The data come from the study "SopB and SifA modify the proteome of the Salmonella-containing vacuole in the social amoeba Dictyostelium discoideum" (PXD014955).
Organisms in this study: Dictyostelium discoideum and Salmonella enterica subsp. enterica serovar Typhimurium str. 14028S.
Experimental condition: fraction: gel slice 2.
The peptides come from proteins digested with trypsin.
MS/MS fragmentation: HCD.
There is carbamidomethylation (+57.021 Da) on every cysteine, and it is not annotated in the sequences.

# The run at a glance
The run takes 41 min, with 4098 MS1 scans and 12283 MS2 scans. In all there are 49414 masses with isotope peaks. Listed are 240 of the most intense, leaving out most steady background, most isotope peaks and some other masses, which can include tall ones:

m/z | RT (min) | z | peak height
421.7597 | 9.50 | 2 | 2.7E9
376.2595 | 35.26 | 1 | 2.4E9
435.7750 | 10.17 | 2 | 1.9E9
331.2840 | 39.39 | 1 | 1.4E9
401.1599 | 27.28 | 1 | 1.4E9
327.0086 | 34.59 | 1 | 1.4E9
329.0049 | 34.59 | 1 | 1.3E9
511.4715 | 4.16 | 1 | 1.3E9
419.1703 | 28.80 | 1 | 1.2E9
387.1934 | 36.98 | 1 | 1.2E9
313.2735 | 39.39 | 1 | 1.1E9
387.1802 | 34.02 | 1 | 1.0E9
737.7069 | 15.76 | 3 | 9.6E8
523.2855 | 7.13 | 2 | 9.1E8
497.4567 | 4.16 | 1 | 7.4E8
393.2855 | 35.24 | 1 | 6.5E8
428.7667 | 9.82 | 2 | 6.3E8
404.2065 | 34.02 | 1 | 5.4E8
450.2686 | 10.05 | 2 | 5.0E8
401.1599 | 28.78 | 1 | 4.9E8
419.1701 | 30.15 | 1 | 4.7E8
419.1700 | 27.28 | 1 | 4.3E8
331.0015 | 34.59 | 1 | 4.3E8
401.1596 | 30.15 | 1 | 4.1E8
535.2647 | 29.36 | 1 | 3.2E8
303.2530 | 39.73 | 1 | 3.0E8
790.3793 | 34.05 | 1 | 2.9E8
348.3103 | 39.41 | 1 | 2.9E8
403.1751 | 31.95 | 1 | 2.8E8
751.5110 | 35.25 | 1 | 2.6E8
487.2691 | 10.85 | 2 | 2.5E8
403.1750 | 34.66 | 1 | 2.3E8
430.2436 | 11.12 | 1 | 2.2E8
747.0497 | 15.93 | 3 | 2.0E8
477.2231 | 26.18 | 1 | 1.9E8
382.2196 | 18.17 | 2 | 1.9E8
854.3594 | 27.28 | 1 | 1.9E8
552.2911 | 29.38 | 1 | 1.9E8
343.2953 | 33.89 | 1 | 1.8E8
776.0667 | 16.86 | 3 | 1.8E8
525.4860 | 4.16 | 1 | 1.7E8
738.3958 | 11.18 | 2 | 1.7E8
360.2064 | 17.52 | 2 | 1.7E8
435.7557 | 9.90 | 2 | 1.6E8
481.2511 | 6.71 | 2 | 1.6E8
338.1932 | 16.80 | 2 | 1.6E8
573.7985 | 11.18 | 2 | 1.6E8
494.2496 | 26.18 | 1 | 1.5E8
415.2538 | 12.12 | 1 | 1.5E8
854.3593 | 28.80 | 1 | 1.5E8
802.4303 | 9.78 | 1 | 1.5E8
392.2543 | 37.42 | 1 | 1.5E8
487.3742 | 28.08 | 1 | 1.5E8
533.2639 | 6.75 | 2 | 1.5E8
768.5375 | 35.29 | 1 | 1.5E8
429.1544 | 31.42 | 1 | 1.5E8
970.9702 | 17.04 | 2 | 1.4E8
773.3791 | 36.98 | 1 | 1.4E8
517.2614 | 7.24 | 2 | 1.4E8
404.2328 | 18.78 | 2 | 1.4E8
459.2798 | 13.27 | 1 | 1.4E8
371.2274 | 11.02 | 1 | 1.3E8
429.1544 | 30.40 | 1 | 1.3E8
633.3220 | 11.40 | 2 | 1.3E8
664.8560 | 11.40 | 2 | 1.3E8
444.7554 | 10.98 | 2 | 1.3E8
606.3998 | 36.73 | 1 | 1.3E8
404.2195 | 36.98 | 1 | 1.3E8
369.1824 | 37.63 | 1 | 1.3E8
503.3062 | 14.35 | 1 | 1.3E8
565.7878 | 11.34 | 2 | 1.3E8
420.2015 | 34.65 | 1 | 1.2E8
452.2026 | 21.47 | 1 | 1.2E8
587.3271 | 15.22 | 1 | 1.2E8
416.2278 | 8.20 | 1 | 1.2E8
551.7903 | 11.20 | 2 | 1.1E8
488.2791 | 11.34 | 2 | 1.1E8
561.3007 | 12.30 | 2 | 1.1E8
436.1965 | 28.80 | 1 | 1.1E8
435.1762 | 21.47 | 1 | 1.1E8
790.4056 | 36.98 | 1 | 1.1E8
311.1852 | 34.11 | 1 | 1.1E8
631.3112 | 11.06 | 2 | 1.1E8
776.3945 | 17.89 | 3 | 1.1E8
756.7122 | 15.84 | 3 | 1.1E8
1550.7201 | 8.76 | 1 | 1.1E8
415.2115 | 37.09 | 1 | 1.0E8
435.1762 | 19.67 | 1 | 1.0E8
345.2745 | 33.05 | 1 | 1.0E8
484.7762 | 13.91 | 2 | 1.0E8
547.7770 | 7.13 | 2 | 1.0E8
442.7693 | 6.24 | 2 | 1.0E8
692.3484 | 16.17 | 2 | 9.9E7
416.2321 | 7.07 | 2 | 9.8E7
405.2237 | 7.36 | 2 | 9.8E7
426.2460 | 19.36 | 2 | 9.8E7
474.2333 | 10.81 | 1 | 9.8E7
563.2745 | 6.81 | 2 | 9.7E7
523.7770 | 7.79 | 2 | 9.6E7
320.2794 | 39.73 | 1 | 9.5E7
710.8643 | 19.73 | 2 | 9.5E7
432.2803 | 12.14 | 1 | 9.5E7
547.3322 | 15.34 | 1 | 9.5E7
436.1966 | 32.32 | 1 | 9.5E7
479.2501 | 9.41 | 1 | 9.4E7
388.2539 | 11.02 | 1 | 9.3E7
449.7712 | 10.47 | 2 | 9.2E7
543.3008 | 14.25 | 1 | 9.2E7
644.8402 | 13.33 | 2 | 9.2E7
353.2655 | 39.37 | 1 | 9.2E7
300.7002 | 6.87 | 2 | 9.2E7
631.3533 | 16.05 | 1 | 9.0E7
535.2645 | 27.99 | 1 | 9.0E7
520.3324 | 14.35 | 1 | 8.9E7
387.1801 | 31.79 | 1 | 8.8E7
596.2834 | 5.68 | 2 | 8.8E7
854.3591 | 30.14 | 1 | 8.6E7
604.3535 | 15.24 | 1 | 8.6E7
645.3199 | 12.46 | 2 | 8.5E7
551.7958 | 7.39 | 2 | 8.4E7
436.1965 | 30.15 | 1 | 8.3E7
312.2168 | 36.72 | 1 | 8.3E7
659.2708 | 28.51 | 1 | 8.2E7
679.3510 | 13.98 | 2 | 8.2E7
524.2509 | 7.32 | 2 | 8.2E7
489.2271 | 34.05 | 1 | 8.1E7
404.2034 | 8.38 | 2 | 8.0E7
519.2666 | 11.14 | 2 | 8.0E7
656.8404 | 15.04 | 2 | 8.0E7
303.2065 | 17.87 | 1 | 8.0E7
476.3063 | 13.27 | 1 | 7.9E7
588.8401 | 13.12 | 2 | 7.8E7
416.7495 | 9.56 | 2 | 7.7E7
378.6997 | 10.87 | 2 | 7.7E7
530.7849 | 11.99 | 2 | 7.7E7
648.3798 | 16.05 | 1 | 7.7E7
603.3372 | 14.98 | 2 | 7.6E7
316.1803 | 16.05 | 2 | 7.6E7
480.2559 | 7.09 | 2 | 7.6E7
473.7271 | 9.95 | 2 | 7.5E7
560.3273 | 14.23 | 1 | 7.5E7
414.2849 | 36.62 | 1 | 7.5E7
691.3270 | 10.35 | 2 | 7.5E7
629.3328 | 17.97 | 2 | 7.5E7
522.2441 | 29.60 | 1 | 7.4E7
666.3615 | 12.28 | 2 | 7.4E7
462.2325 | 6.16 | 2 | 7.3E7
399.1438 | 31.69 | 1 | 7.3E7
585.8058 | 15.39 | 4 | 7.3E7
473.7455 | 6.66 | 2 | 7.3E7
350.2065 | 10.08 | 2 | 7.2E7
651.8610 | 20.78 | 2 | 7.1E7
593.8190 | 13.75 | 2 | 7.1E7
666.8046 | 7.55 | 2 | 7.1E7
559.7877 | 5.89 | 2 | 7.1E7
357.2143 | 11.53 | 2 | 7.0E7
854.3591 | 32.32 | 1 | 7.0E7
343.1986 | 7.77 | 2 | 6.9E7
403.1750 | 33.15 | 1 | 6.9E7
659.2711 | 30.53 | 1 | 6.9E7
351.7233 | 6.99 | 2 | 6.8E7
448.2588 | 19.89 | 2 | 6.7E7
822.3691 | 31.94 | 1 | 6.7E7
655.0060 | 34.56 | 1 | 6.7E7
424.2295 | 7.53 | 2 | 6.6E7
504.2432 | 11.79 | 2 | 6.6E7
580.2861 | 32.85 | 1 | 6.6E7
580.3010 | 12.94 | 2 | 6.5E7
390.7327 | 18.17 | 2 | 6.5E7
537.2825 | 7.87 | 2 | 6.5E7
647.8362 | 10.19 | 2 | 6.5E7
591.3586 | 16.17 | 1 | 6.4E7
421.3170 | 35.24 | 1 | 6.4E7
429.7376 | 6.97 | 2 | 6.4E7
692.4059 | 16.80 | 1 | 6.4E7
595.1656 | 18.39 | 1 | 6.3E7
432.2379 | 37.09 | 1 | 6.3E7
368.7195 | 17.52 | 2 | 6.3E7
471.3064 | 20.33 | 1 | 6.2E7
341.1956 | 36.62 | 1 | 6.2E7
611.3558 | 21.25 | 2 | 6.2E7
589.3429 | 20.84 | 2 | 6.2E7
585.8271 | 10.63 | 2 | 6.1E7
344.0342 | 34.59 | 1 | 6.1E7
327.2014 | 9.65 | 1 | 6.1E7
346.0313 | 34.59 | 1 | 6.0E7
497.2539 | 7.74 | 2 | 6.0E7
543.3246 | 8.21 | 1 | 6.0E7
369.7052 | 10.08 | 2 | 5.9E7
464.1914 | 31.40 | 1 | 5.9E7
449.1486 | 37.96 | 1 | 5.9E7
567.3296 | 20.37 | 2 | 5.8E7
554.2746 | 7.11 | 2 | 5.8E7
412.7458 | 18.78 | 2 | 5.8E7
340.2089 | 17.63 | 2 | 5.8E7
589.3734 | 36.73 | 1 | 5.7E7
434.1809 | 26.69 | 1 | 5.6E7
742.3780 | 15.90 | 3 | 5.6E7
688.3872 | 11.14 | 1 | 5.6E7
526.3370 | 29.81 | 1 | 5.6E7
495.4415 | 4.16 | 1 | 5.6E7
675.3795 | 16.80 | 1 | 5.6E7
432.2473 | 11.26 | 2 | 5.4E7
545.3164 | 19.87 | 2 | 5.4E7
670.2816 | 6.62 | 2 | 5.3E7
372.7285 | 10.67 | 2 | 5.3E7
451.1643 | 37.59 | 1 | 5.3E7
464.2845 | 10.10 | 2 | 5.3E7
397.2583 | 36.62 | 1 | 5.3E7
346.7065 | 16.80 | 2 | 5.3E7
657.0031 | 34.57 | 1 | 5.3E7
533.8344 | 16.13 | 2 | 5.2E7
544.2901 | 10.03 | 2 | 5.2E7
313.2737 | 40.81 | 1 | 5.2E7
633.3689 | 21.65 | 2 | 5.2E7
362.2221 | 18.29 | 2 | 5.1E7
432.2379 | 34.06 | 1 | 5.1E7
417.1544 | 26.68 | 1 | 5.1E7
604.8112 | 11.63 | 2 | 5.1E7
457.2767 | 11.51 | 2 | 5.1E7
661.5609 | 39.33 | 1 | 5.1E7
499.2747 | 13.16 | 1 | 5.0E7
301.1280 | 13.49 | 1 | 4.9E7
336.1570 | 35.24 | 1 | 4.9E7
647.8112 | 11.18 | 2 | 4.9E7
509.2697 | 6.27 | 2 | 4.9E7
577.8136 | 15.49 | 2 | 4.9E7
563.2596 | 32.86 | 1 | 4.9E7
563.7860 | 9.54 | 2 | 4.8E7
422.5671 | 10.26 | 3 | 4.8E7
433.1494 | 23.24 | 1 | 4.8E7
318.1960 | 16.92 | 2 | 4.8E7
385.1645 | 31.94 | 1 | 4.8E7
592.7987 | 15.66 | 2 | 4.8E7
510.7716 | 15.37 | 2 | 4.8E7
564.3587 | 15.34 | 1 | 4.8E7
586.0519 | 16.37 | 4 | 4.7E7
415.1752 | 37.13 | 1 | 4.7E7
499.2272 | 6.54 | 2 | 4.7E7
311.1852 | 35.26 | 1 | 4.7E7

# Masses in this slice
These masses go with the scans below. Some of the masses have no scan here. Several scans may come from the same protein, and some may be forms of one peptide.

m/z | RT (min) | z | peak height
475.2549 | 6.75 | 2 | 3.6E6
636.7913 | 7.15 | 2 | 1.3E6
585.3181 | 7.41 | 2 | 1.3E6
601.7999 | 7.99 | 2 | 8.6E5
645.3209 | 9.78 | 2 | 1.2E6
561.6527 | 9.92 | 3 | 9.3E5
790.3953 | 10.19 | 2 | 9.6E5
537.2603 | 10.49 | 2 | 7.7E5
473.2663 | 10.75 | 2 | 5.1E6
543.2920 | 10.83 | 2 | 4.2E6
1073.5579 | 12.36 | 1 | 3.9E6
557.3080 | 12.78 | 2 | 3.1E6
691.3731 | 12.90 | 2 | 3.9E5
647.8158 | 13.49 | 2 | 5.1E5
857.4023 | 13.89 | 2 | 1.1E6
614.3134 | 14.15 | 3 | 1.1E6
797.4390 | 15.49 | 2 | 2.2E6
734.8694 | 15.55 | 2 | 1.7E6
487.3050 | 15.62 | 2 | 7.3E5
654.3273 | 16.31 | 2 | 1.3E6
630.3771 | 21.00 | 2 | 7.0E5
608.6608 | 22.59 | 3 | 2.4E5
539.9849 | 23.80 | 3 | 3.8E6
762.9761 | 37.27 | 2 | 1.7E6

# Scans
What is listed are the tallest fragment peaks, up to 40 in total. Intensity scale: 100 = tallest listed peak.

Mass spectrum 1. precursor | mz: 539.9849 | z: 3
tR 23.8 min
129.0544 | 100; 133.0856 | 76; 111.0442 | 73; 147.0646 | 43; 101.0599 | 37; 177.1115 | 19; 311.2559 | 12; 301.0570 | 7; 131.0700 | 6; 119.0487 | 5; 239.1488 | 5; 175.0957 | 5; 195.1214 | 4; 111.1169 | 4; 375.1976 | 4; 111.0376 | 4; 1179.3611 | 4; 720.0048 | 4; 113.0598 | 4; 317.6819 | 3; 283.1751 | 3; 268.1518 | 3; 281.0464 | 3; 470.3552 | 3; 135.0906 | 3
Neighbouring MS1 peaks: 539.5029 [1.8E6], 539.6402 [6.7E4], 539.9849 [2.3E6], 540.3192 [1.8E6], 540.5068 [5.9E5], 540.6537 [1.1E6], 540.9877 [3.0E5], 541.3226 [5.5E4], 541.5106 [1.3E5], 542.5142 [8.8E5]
Explained peaks: nothing assigned
First choice: no confident match

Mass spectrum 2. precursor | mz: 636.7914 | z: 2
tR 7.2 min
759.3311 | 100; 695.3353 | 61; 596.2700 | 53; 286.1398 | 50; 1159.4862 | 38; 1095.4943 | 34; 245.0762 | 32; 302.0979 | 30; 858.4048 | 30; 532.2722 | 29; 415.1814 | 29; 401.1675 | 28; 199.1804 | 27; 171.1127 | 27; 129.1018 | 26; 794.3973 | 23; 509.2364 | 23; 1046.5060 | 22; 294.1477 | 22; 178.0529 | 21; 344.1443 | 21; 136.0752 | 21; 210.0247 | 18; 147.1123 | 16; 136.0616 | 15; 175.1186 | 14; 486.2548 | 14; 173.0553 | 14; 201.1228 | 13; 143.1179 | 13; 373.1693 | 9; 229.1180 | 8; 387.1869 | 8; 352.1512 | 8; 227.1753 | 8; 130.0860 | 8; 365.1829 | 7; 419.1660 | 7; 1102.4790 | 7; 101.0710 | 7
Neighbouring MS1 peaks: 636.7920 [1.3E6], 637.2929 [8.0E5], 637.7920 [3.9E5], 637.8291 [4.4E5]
Explained peaks:
129.1018	y1-H2O
130.0860	y1-NH3
136.0752	imm(Y)
143.1179	a2
147.1123	y1
171.1127	b2
173.0553	int GD
201.1228	int EV-CO
229.1180	int EV
245.0762	int DE
286.1398	b3
294.1477	y2
302.0979	int GDE
344.1443	int DEV
365.1829	y3
387.1869	a4
401.1675	int GDEV
415.1814	b4
509.2364	y5
532.2722	y6-CH4SO
596.2700	y6
695.3353	y7-CH4SO
759.3311	y7
794.3973	y8-CH4SO
858.4048	y8
1095.4943	y11-CH4SO
1102.4790	y10
1159.4862	y11
First choice: IGDEVYSGSAM[Oxidation]K (99%)

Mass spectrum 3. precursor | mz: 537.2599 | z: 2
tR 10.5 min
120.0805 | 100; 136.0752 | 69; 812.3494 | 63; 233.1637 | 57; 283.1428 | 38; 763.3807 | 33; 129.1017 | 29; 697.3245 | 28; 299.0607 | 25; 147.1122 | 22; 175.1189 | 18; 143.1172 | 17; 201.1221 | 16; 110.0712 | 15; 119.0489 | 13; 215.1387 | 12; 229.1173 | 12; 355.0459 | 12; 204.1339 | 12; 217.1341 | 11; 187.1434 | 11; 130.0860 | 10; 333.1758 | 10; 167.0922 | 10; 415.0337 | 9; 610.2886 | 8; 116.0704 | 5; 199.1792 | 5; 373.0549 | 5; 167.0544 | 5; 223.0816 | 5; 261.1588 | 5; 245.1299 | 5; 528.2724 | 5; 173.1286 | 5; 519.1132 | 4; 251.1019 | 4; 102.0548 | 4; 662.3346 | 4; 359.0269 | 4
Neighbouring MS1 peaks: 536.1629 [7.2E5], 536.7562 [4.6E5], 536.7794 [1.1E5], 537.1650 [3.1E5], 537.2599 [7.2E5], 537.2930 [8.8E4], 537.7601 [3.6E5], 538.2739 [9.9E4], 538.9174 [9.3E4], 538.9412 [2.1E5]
Explained peaks:
120.0805	imm(F)
175.1189	y1
233.1637	a2
261.1588	b2
610.2886	y5
697.3245	b6
812.3494	y7
First choice: FIDSSFSNR selected as M+1 (95%)

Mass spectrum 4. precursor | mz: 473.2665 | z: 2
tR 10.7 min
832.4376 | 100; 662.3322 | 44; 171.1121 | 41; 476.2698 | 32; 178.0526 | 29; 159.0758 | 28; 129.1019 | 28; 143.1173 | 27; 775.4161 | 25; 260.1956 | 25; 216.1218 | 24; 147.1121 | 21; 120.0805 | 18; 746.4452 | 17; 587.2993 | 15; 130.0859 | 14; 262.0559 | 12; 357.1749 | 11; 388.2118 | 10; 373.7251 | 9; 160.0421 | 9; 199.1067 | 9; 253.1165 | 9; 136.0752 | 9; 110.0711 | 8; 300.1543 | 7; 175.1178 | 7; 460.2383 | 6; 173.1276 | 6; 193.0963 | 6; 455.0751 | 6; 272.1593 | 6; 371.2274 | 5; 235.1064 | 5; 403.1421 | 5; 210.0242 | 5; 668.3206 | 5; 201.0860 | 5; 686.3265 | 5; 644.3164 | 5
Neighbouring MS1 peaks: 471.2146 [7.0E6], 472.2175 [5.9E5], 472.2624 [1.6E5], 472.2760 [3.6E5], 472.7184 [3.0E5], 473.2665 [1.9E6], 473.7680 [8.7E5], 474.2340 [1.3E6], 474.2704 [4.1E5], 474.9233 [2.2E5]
Explained peaks:
129.1019	y1-H2O
130.0859	y1-NH3
143.1173	a2
147.1121	y1
171.1121	b2
260.1956	y2
300.1543	int GIE
371.2274	y3-H2O
388.2118	y7++
403.1421	int ESGE
644.3164	y6-H2O
662.3322	y6
668.3206	b7-H2O
686.3265	b7
775.4161	y7
832.4376	y8
First choice: IGIESGELK (85%)

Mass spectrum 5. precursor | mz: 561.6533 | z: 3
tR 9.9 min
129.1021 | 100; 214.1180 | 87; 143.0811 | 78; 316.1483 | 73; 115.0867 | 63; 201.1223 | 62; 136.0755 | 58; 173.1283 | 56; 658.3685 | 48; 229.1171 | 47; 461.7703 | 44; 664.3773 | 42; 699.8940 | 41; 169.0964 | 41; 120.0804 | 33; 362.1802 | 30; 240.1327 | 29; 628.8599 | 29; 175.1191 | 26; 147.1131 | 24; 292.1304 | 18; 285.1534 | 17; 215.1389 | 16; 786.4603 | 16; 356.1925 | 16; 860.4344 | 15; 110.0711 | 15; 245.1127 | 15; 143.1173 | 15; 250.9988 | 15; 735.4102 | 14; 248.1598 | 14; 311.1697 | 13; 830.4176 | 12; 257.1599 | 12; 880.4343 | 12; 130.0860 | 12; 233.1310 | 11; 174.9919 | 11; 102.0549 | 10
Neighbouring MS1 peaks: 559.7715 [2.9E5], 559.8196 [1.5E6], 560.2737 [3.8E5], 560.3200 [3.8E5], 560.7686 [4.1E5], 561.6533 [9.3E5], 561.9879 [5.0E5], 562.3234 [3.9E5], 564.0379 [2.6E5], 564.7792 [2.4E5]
Explained peaks:
102.0549	imm(E)
115.0867	a2
129.1021	y1-H2O
130.0860	y1-NH3
143.0811	b2
147.1131	y1
214.1180	b3
248.1598	y2
257.1599	a4
285.1534	b4
356.1925	b5
628.8599	y12++
658.3685	y6
664.3773	y13++
699.8940	y14++
735.4102	y15++
786.4603	y7
880.4343	b11-NH3
First choice: AAAAAAAASQIKPIEATK (99%)

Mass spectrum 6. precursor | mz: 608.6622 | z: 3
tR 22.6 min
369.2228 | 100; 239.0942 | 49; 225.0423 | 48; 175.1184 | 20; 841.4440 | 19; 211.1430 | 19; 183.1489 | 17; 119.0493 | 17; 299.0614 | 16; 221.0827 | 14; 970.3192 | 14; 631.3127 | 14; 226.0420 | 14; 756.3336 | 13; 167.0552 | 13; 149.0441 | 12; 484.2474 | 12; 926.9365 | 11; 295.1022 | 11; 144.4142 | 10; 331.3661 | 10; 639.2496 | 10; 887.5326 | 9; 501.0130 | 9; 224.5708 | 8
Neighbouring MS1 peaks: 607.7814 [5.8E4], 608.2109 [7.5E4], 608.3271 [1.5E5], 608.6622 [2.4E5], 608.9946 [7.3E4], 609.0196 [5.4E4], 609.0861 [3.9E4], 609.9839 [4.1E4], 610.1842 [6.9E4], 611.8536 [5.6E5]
Explained peaks:
175.1184	y1
369.2228	y3
484.2474	y4
631.3127	y5
756.3336	b6
841.4440	y7
First choice: VWHFEGLIPLFDPPR selected as M+1 (90%)

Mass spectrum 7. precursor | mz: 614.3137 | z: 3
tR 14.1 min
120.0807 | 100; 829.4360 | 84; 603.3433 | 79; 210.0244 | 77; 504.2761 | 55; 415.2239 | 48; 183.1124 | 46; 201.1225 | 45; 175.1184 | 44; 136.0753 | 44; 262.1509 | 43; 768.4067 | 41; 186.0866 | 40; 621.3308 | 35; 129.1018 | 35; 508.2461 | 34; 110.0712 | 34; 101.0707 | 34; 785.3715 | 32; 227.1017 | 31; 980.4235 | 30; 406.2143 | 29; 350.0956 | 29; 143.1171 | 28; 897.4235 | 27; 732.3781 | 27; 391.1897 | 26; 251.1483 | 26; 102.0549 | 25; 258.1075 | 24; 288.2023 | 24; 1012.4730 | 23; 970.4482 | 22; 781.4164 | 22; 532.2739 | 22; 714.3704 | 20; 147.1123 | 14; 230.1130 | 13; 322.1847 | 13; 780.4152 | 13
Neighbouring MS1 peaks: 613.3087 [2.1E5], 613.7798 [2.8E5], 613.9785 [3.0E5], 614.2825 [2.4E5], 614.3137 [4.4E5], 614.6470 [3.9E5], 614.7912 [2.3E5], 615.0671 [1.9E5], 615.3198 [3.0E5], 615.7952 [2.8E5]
Explained peaks:
101.0707	imm(Q)
102.0549	imm(E)
110.0712	imm(H)
120.0807	imm(F)
175.1184	y1
227.1017	int PE
230.1130	int QE-CO
251.1483	b2
258.1075	int QE
262.1509	y2
391.1897	y3
406.2143	y7-H2O++
415.2239	y7++
504.2761	y4
508.2461	b4
603.3433	y5
621.3308	b5
714.3704	y6-H2O
732.3781	y6
768.4067	b6
829.4360	y7
First choice: LHQELFENPEVLESR selected as M+1 (98%)

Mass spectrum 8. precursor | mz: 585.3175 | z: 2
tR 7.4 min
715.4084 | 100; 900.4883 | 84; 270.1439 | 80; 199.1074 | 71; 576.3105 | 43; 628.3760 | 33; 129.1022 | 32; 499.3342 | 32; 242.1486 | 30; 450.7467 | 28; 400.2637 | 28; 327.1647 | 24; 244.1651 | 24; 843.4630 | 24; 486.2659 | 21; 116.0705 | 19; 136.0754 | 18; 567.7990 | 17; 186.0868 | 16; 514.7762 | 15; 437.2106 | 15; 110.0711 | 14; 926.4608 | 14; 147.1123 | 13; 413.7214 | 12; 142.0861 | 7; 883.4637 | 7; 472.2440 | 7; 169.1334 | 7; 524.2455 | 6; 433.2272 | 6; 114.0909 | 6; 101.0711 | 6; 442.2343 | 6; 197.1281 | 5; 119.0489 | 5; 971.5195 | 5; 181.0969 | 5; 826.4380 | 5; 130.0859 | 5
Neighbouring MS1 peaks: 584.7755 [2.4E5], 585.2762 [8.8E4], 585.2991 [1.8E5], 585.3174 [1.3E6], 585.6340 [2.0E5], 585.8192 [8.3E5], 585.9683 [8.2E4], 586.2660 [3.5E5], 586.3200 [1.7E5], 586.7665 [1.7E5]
Explained peaks: nothing assigned
First choice: none found

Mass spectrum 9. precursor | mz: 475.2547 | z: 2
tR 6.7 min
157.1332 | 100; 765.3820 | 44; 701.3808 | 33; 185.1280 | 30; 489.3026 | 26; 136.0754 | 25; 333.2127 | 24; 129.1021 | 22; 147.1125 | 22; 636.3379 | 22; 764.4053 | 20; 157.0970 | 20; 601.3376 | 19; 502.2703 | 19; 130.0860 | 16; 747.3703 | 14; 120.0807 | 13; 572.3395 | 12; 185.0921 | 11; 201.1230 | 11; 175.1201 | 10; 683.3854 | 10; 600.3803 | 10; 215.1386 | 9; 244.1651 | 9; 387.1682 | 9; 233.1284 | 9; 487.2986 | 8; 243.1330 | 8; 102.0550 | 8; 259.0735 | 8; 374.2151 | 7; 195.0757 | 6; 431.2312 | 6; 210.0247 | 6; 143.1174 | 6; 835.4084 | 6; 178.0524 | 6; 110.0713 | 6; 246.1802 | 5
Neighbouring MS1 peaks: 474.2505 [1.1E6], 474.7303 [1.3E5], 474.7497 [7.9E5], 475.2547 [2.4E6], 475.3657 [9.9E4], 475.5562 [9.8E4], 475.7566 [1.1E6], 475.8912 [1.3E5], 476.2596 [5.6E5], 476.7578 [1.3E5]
Explained peaks:
102.0550	imm(E)
129.1021	y1-H2O
130.0860	y1-NH3
147.1125	y1
157.0970	int GV
157.1332	a2
185.1280	b2
215.1386	int LE-CO
243.1330	int LE
246.1802	y2
333.2127	y3
489.3026	y5
572.3395	y6-CH4SO
636.3379	y6
701.3808	y7-CH4SO
747.3703	y7-H2O
765.3820	y7
First choice: ALEM[Oxidation]GVSVK (99%)

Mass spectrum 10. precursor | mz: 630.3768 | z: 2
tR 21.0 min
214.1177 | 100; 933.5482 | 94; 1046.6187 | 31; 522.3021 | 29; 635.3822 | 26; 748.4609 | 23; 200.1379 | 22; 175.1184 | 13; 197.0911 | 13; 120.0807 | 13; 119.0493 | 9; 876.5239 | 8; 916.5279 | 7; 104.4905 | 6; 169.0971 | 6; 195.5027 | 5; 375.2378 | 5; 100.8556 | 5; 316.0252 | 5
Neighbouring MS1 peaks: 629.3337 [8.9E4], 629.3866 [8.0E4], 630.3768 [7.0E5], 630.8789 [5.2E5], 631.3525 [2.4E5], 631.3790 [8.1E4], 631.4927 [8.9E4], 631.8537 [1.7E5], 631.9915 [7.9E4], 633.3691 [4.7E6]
Explained peaks:
120.0807	imm(F)
175.1184	y1
197.0911	b2-NH3
214.1177	b2
375.2378	y3
522.3021	y4
635.3822	y5
748.4609	y6
876.5239	y7
916.5279	y8-NH3
933.5482	y8
1046.6187	y9
First choice: VNIGQIIFSIR (99%)

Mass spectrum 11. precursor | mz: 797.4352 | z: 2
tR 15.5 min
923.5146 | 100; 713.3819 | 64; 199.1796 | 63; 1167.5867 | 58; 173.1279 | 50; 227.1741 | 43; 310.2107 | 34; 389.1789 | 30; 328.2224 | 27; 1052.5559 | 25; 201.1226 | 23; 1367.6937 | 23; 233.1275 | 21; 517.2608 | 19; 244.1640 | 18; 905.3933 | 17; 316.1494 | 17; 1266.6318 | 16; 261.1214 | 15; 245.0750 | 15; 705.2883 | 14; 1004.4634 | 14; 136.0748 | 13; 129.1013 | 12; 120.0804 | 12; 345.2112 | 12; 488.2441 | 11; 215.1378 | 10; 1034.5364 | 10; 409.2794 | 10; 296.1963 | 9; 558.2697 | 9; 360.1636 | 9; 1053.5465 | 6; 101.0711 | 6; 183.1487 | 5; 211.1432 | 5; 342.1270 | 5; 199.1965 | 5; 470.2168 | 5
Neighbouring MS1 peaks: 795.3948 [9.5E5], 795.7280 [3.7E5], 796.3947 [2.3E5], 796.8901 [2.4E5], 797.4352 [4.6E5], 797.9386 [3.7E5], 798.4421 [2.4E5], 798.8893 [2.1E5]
Explained peaks:
129.1013	y1-H2O
173.1279	int TV-CO
183.1487	int PL-CO
199.1796	a2
201.1226	int TV
211.1432	int PL
215.1378	int LT
227.1741	b2
244.1640	y2
245.0750	int DE
310.2107	b3-H2O
316.1494	int TVD
328.2224	b3
342.1270	int DEP
345.2112	y3
409.2794	b4-H2O
517.2608	y5
713.3819	y7
923.5146	y9
1034.5364	y10-H2O
1052.5559	y10
1167.5867	y11
1367.6937	y13
First choice: ILTVDEPLPVGDTPK (90%)

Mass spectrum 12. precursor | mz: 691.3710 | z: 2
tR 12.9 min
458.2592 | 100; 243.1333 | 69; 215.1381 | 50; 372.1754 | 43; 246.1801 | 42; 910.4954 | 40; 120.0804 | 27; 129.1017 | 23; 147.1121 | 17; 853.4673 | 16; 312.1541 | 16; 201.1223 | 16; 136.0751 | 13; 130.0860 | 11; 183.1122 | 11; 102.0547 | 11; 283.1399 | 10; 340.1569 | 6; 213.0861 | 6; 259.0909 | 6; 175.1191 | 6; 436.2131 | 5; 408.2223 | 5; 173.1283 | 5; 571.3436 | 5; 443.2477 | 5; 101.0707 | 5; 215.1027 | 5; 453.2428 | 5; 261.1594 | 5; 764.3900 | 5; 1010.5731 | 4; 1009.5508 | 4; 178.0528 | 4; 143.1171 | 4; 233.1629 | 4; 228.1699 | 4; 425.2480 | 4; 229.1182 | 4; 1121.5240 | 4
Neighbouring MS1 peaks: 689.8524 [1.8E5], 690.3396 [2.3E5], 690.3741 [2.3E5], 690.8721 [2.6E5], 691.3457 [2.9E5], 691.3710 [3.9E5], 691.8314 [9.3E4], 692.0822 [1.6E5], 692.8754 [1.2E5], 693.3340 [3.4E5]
Explained peaks:
102.0547	imm(E)
129.1017	y1-H2O
130.0860	y1-NH3
147.1121	y1
201.1223	int EV-CO
213.0861	int PD
215.1027	int DV
215.1381	a2
228.1699	y2-H2O
229.1182	int EV
243.1333	b2
246.1801	y2
259.0909	int EE
283.1399	int PNA
312.1541	int PDV
372.1754	b3
458.2592	y4
571.3436	y5
853.4673	y8
910.4954	y9
First choice: LEEVGPNAIPDVK selected as M+1 (99%)

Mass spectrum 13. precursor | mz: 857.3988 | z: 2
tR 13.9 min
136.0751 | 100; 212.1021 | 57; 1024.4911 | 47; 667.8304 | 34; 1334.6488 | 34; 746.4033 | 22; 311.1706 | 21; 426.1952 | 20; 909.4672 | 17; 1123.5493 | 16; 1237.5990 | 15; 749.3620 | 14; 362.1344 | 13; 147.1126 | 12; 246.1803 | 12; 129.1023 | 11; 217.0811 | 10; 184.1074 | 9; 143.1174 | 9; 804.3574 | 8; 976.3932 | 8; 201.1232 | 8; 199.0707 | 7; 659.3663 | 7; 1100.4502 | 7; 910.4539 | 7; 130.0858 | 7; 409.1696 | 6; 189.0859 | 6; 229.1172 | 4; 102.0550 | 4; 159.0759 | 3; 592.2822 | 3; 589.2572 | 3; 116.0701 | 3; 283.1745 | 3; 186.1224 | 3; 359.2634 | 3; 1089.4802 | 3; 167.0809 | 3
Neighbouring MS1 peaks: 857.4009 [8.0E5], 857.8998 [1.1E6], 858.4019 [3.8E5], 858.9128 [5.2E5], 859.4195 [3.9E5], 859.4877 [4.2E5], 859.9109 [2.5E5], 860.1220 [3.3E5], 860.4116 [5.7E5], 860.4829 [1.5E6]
Explained peaks:
102.0550	imm(E)
129.1023	y1-H2O
130.0858	y1-NH3
136.0751	imm(Y)
147.1126	y1
184.1074	int PN-CO
189.0859	a2
199.0707	b2-H2O
212.1021	int PN
217.0811	b2
246.1803	y2
311.1706	int PNV
359.2634	y3
362.1344	b3-H2O
426.1952	int PNVD
589.2572	int PNVDY
659.3663	y6
667.8304	y12++
746.4033	y7
749.3620	y13++
909.4672	y8
1024.4911	y9
1123.5493	y10
1237.5990	y11
1334.6488	y12
First choice: DTYPNVDYSGNEIVK (99%)

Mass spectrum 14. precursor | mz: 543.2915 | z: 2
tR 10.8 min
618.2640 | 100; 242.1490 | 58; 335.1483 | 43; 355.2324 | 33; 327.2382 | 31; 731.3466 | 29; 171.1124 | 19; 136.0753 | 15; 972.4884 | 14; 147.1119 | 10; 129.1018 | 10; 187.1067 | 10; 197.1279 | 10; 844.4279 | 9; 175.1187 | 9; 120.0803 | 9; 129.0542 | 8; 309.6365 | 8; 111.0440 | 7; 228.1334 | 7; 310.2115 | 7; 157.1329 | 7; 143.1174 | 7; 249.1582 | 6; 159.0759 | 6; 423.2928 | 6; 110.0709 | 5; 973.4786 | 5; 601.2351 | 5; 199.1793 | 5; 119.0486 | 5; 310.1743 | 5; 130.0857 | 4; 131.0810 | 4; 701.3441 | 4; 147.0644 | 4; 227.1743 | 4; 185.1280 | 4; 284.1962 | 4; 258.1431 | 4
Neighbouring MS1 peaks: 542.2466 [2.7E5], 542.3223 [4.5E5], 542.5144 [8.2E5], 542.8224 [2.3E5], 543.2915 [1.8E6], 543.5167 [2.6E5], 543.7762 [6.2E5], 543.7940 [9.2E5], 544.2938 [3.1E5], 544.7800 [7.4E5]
Explained peaks:
143.1174	a2
157.1329	int AI-CO
171.1124	b2
175.1187	y1
185.1280	int AI
199.1793	int II-CO
227.1743	int II
242.1490	b3
309.6365	y5++
327.2382	a4
335.1483	y2
355.2324	b4
601.2351	y5-NH3
618.2640	y5
731.3466	y6
844.4279	y7
972.4884	y9
First choice: IGAIIPADCR (99%)

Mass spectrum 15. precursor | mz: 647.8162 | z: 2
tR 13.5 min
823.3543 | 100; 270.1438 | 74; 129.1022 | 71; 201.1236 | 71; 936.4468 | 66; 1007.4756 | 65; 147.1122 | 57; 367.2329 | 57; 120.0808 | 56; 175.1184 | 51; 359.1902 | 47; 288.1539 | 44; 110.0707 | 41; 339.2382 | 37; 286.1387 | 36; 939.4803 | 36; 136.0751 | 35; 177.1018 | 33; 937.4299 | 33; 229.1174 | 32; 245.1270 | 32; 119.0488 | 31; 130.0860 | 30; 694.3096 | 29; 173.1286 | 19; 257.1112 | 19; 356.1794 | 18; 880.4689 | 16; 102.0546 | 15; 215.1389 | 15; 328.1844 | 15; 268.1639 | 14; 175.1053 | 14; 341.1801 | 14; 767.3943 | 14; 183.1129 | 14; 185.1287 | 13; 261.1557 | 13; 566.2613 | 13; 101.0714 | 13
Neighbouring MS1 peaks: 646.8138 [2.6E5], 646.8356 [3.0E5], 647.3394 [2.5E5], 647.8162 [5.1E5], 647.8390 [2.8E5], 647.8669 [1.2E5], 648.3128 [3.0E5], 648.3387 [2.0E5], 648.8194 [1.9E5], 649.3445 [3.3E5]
Explained peaks:
101.0714	imm(Q)
102.0546	imm(E)
120.0808	imm(F)
175.1184	y1
270.1438	b3-H2O
288.1539	b3
341.1801	b4-H2O
359.1902	b4
566.2613	y4
694.3096	y5
823.3543	y6
936.4468	y7
1007.4756	y8
First choice: SSLAIEQFEDR (98%)

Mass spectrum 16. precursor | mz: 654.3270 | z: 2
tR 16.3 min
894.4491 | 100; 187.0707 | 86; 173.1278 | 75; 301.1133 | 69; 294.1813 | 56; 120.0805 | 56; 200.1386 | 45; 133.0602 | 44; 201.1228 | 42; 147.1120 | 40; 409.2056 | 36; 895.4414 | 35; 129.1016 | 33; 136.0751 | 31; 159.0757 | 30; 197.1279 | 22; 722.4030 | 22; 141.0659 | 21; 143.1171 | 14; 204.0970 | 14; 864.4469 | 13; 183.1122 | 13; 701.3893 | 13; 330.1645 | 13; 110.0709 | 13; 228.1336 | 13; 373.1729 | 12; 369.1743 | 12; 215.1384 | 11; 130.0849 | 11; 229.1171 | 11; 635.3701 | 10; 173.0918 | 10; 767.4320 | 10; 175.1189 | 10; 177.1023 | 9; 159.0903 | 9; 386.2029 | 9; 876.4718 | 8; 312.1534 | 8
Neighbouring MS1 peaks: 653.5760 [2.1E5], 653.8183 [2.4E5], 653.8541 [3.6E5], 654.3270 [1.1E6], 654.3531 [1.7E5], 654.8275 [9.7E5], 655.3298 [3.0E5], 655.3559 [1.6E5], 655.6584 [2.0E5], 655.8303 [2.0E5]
Explained peaks:
120.0805	imm(F)
129.1016	y1-H2O
130.0849	y1-NH3
147.1120	y1
159.0757	a2
173.1278	int SL-CO
183.1122	int SL-H2O
187.0707	b2
200.1386	int NI-CO
201.1228	int SL
228.1336	int NI
229.1171	int ID
294.1813	y2
301.1133	b3
373.1729	int IGDS
409.2056	y3
635.3701	y5
722.4030	y6
894.4491	y8
First choice: GENIGDSLIDFK (99%)

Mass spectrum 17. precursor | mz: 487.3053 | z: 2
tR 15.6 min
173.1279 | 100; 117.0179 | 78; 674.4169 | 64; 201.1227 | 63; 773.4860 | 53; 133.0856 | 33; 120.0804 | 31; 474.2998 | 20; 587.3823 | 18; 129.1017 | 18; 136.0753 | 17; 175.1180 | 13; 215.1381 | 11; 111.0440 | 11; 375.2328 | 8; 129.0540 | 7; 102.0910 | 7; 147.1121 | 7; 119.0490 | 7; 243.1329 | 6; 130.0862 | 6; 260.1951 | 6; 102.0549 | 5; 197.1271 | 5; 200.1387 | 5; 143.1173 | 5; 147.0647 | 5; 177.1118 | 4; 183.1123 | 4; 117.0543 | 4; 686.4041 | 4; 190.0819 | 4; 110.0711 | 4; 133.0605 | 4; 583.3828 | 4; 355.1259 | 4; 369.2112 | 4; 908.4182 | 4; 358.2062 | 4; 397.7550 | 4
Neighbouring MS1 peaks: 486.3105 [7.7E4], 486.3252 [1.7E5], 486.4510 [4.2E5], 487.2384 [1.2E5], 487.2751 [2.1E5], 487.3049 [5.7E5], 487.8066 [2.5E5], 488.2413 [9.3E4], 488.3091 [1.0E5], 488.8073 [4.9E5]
Explained peaks:
173.1279	a2
175.1180	y1
183.1123	b2-H2O
201.1227	b2
358.2062	y3-NH3
369.2112	b4-H2O
375.2328	y3
474.2998	y4
587.3823	y5
674.4169	y6
686.4041	b7
773.4860	y7
First choice: SLVSIVSLR (35%); else SLVSLVSLR (30%); else SIVSIVSLR (30%)
I/L variants: identical fragment masses.

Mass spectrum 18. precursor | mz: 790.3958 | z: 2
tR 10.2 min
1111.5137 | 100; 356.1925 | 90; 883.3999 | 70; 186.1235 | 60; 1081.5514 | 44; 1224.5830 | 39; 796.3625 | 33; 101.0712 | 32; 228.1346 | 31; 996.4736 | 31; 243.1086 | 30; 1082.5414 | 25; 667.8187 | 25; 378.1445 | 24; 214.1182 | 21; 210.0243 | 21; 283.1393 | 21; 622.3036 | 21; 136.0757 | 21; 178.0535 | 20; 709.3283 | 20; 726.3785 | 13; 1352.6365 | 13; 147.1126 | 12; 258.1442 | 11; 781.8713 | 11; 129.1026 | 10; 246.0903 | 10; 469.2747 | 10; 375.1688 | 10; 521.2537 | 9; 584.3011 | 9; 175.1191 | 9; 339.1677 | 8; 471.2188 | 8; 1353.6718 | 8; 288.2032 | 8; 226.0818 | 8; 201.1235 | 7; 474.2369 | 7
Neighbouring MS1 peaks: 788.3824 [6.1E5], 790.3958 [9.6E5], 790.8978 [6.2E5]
Explained peaks:
101.0712	imm(Q)
129.1026	y1-H2O
147.1126	y1
201.1235	int LS
228.1346	b2
243.1086	int NQ
258.1442	y2-H2O
339.1677	b3-NH3
356.1925	b3
469.2747	b4
471.2188	int NQID
521.2537	y5
584.3011	b5
622.3036	y6
667.8187	y13-H2O++
709.3283	y7
781.8713	p-NH3++
796.3625	y8
883.3999	y9
996.4736	y10
1111.5137	y11
1224.5830	y12
1352.6365	y13
First choice: INQIDLSSSTGSTEK (99%)

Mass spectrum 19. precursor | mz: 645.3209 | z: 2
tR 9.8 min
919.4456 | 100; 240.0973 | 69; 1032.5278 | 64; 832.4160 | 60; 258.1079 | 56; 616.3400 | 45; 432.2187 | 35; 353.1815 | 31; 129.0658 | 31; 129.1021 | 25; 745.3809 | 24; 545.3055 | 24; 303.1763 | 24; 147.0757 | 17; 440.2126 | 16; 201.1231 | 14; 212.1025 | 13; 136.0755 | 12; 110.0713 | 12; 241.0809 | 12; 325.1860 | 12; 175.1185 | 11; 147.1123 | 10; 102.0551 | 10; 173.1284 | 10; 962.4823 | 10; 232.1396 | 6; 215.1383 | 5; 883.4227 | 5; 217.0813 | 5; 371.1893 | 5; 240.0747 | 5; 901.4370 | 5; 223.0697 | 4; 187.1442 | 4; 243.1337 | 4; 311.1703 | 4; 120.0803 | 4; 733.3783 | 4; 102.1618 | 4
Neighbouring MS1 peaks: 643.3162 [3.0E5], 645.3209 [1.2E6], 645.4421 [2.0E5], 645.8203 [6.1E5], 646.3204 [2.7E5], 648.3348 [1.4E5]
Explained peaks:
102.0551	a1
129.0658	int AG
173.1284	int LS-CO
175.1185	y1
201.1231	int LS
215.1383	int IE-CO
217.0813	int SE
232.1396	y2
240.0973	b2-H2O
241.0809	b2-NH3
243.1337	int IE
258.1079	b2
303.1763	y3
353.1815	b3-H2O
371.1893	b3
432.2187	y4
440.2126	b4-H2O
545.3055	y5
616.3400	y6
745.3809	y7
832.4160	y8
901.4370	y9-H2O
919.4456	y9
1032.5278	y10
First choice: EQLSSEAIEAGR (99%)

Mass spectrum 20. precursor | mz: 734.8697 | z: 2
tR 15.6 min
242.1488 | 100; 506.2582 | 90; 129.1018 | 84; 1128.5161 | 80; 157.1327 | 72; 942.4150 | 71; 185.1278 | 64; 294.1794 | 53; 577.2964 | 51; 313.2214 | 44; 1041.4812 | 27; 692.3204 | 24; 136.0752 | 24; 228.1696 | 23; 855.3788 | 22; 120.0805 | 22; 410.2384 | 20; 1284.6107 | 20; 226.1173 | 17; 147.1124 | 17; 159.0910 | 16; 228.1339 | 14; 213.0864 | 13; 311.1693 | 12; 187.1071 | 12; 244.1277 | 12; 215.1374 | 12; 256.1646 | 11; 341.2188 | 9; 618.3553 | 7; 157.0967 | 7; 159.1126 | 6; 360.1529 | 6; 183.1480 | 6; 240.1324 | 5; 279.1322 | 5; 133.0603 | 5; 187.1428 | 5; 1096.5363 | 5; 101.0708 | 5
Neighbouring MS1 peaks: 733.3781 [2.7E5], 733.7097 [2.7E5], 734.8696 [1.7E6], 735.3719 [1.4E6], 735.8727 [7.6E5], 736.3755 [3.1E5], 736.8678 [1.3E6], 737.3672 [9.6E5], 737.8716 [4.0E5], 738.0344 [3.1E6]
Explained peaks:
120.0805	imm(F)
129.1018	y1-H2O
136.0752	imm(Y)
147.1124	y1
157.0967	int GV
157.1327	a2
159.1126	int VS-CO
185.1278	b2
187.1071	int VS
213.0864	int PD
226.1173	int GVS-H2O
242.1488	b3
244.1277	int GVS
294.1794	y2
313.2214	a4
341.2188	b4
360.1529	int PDF
410.2384	b5-H2O
506.2582	y4
577.2964	y5
692.3204	y6
855.3788	y7
942.4150	y8
1041.4812	y9
1128.5161	y10
1284.6107	y12
First choice: ALGVSVSYDAPDFK (99%)

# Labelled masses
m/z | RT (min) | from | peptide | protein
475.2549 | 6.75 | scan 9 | ALEM[Oxidation]GVSVK | patB
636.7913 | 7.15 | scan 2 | IGDEVYSGSAM[Oxidation]K | patB
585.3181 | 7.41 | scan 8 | no label | -
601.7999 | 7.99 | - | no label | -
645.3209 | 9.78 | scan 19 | EQLSSEAIEAGR | rpl10
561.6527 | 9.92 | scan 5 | AAAAAAAASQIKPIEATK | Uncharacterized protein (Q55FF2)
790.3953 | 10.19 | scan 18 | INQIDLSSSTGSTEK | Uncharacterized protein (Q55FF2)
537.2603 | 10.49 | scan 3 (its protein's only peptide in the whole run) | FIDSSFSNR selected as M+1 | fslH (rests on one peptide)
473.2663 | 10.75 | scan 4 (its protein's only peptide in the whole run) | IGIESGELK | pks18 (rests on one peptide)
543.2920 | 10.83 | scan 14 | IGAIIPADCR | patB
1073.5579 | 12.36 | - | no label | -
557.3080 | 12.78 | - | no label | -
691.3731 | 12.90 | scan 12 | LEEVGPNAIPDVK selected as M+1 | patB
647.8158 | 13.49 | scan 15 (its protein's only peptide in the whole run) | SSLAIEQFEDR | pats1 (rests on one peptide)
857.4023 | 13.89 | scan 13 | DTYPNVDYSGNEIVK | patB
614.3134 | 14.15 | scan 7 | LHQELFENPEVLESR selected as M+1 | patB
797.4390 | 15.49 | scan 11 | ILTVDEPLPVGDTPK | patB
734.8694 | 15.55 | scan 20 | ALGVSVSYDAPDFK | patB
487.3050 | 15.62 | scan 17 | SLVSIVSLR (I or L uncertain) | EGF-like domain-containing protein (Q86AX2)
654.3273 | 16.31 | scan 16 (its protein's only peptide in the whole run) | GENIGDSLIDFK | Sacsin/Nov domain-containing protein (Q55EK5) (rests on one peptide)
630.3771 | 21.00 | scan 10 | VNIGQIIFSIR | rpl10
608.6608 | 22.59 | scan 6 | VWHFEGLIPLFDPPR selected as M+1 | patB
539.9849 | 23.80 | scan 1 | no label | -
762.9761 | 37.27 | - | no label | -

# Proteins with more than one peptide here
- Scans 2, 6, 7, 9, 11, 12, 13, 14 and 20: 9 peptides of Probable plasma membrane ATPase (patB, P54679). These scans cover residues 133-147, 193-205, 302-311, 336-347, 489-503, 533-547, 607-635 and 645-653 of its 1058 residues.
- Scans 5 and 18: 2 peptides of Uncharacterized protein (DDB_G0268140, Q55FF2). These scans cover residues 306-320 and 323-340 of its 775 residues.
- Scans 10 and 19: 2 peptides of Large ribosomal subunit protein uL16 (rpl10, Q54J69). These scans cover residues 58-69 and 129-139 of its 217 residues.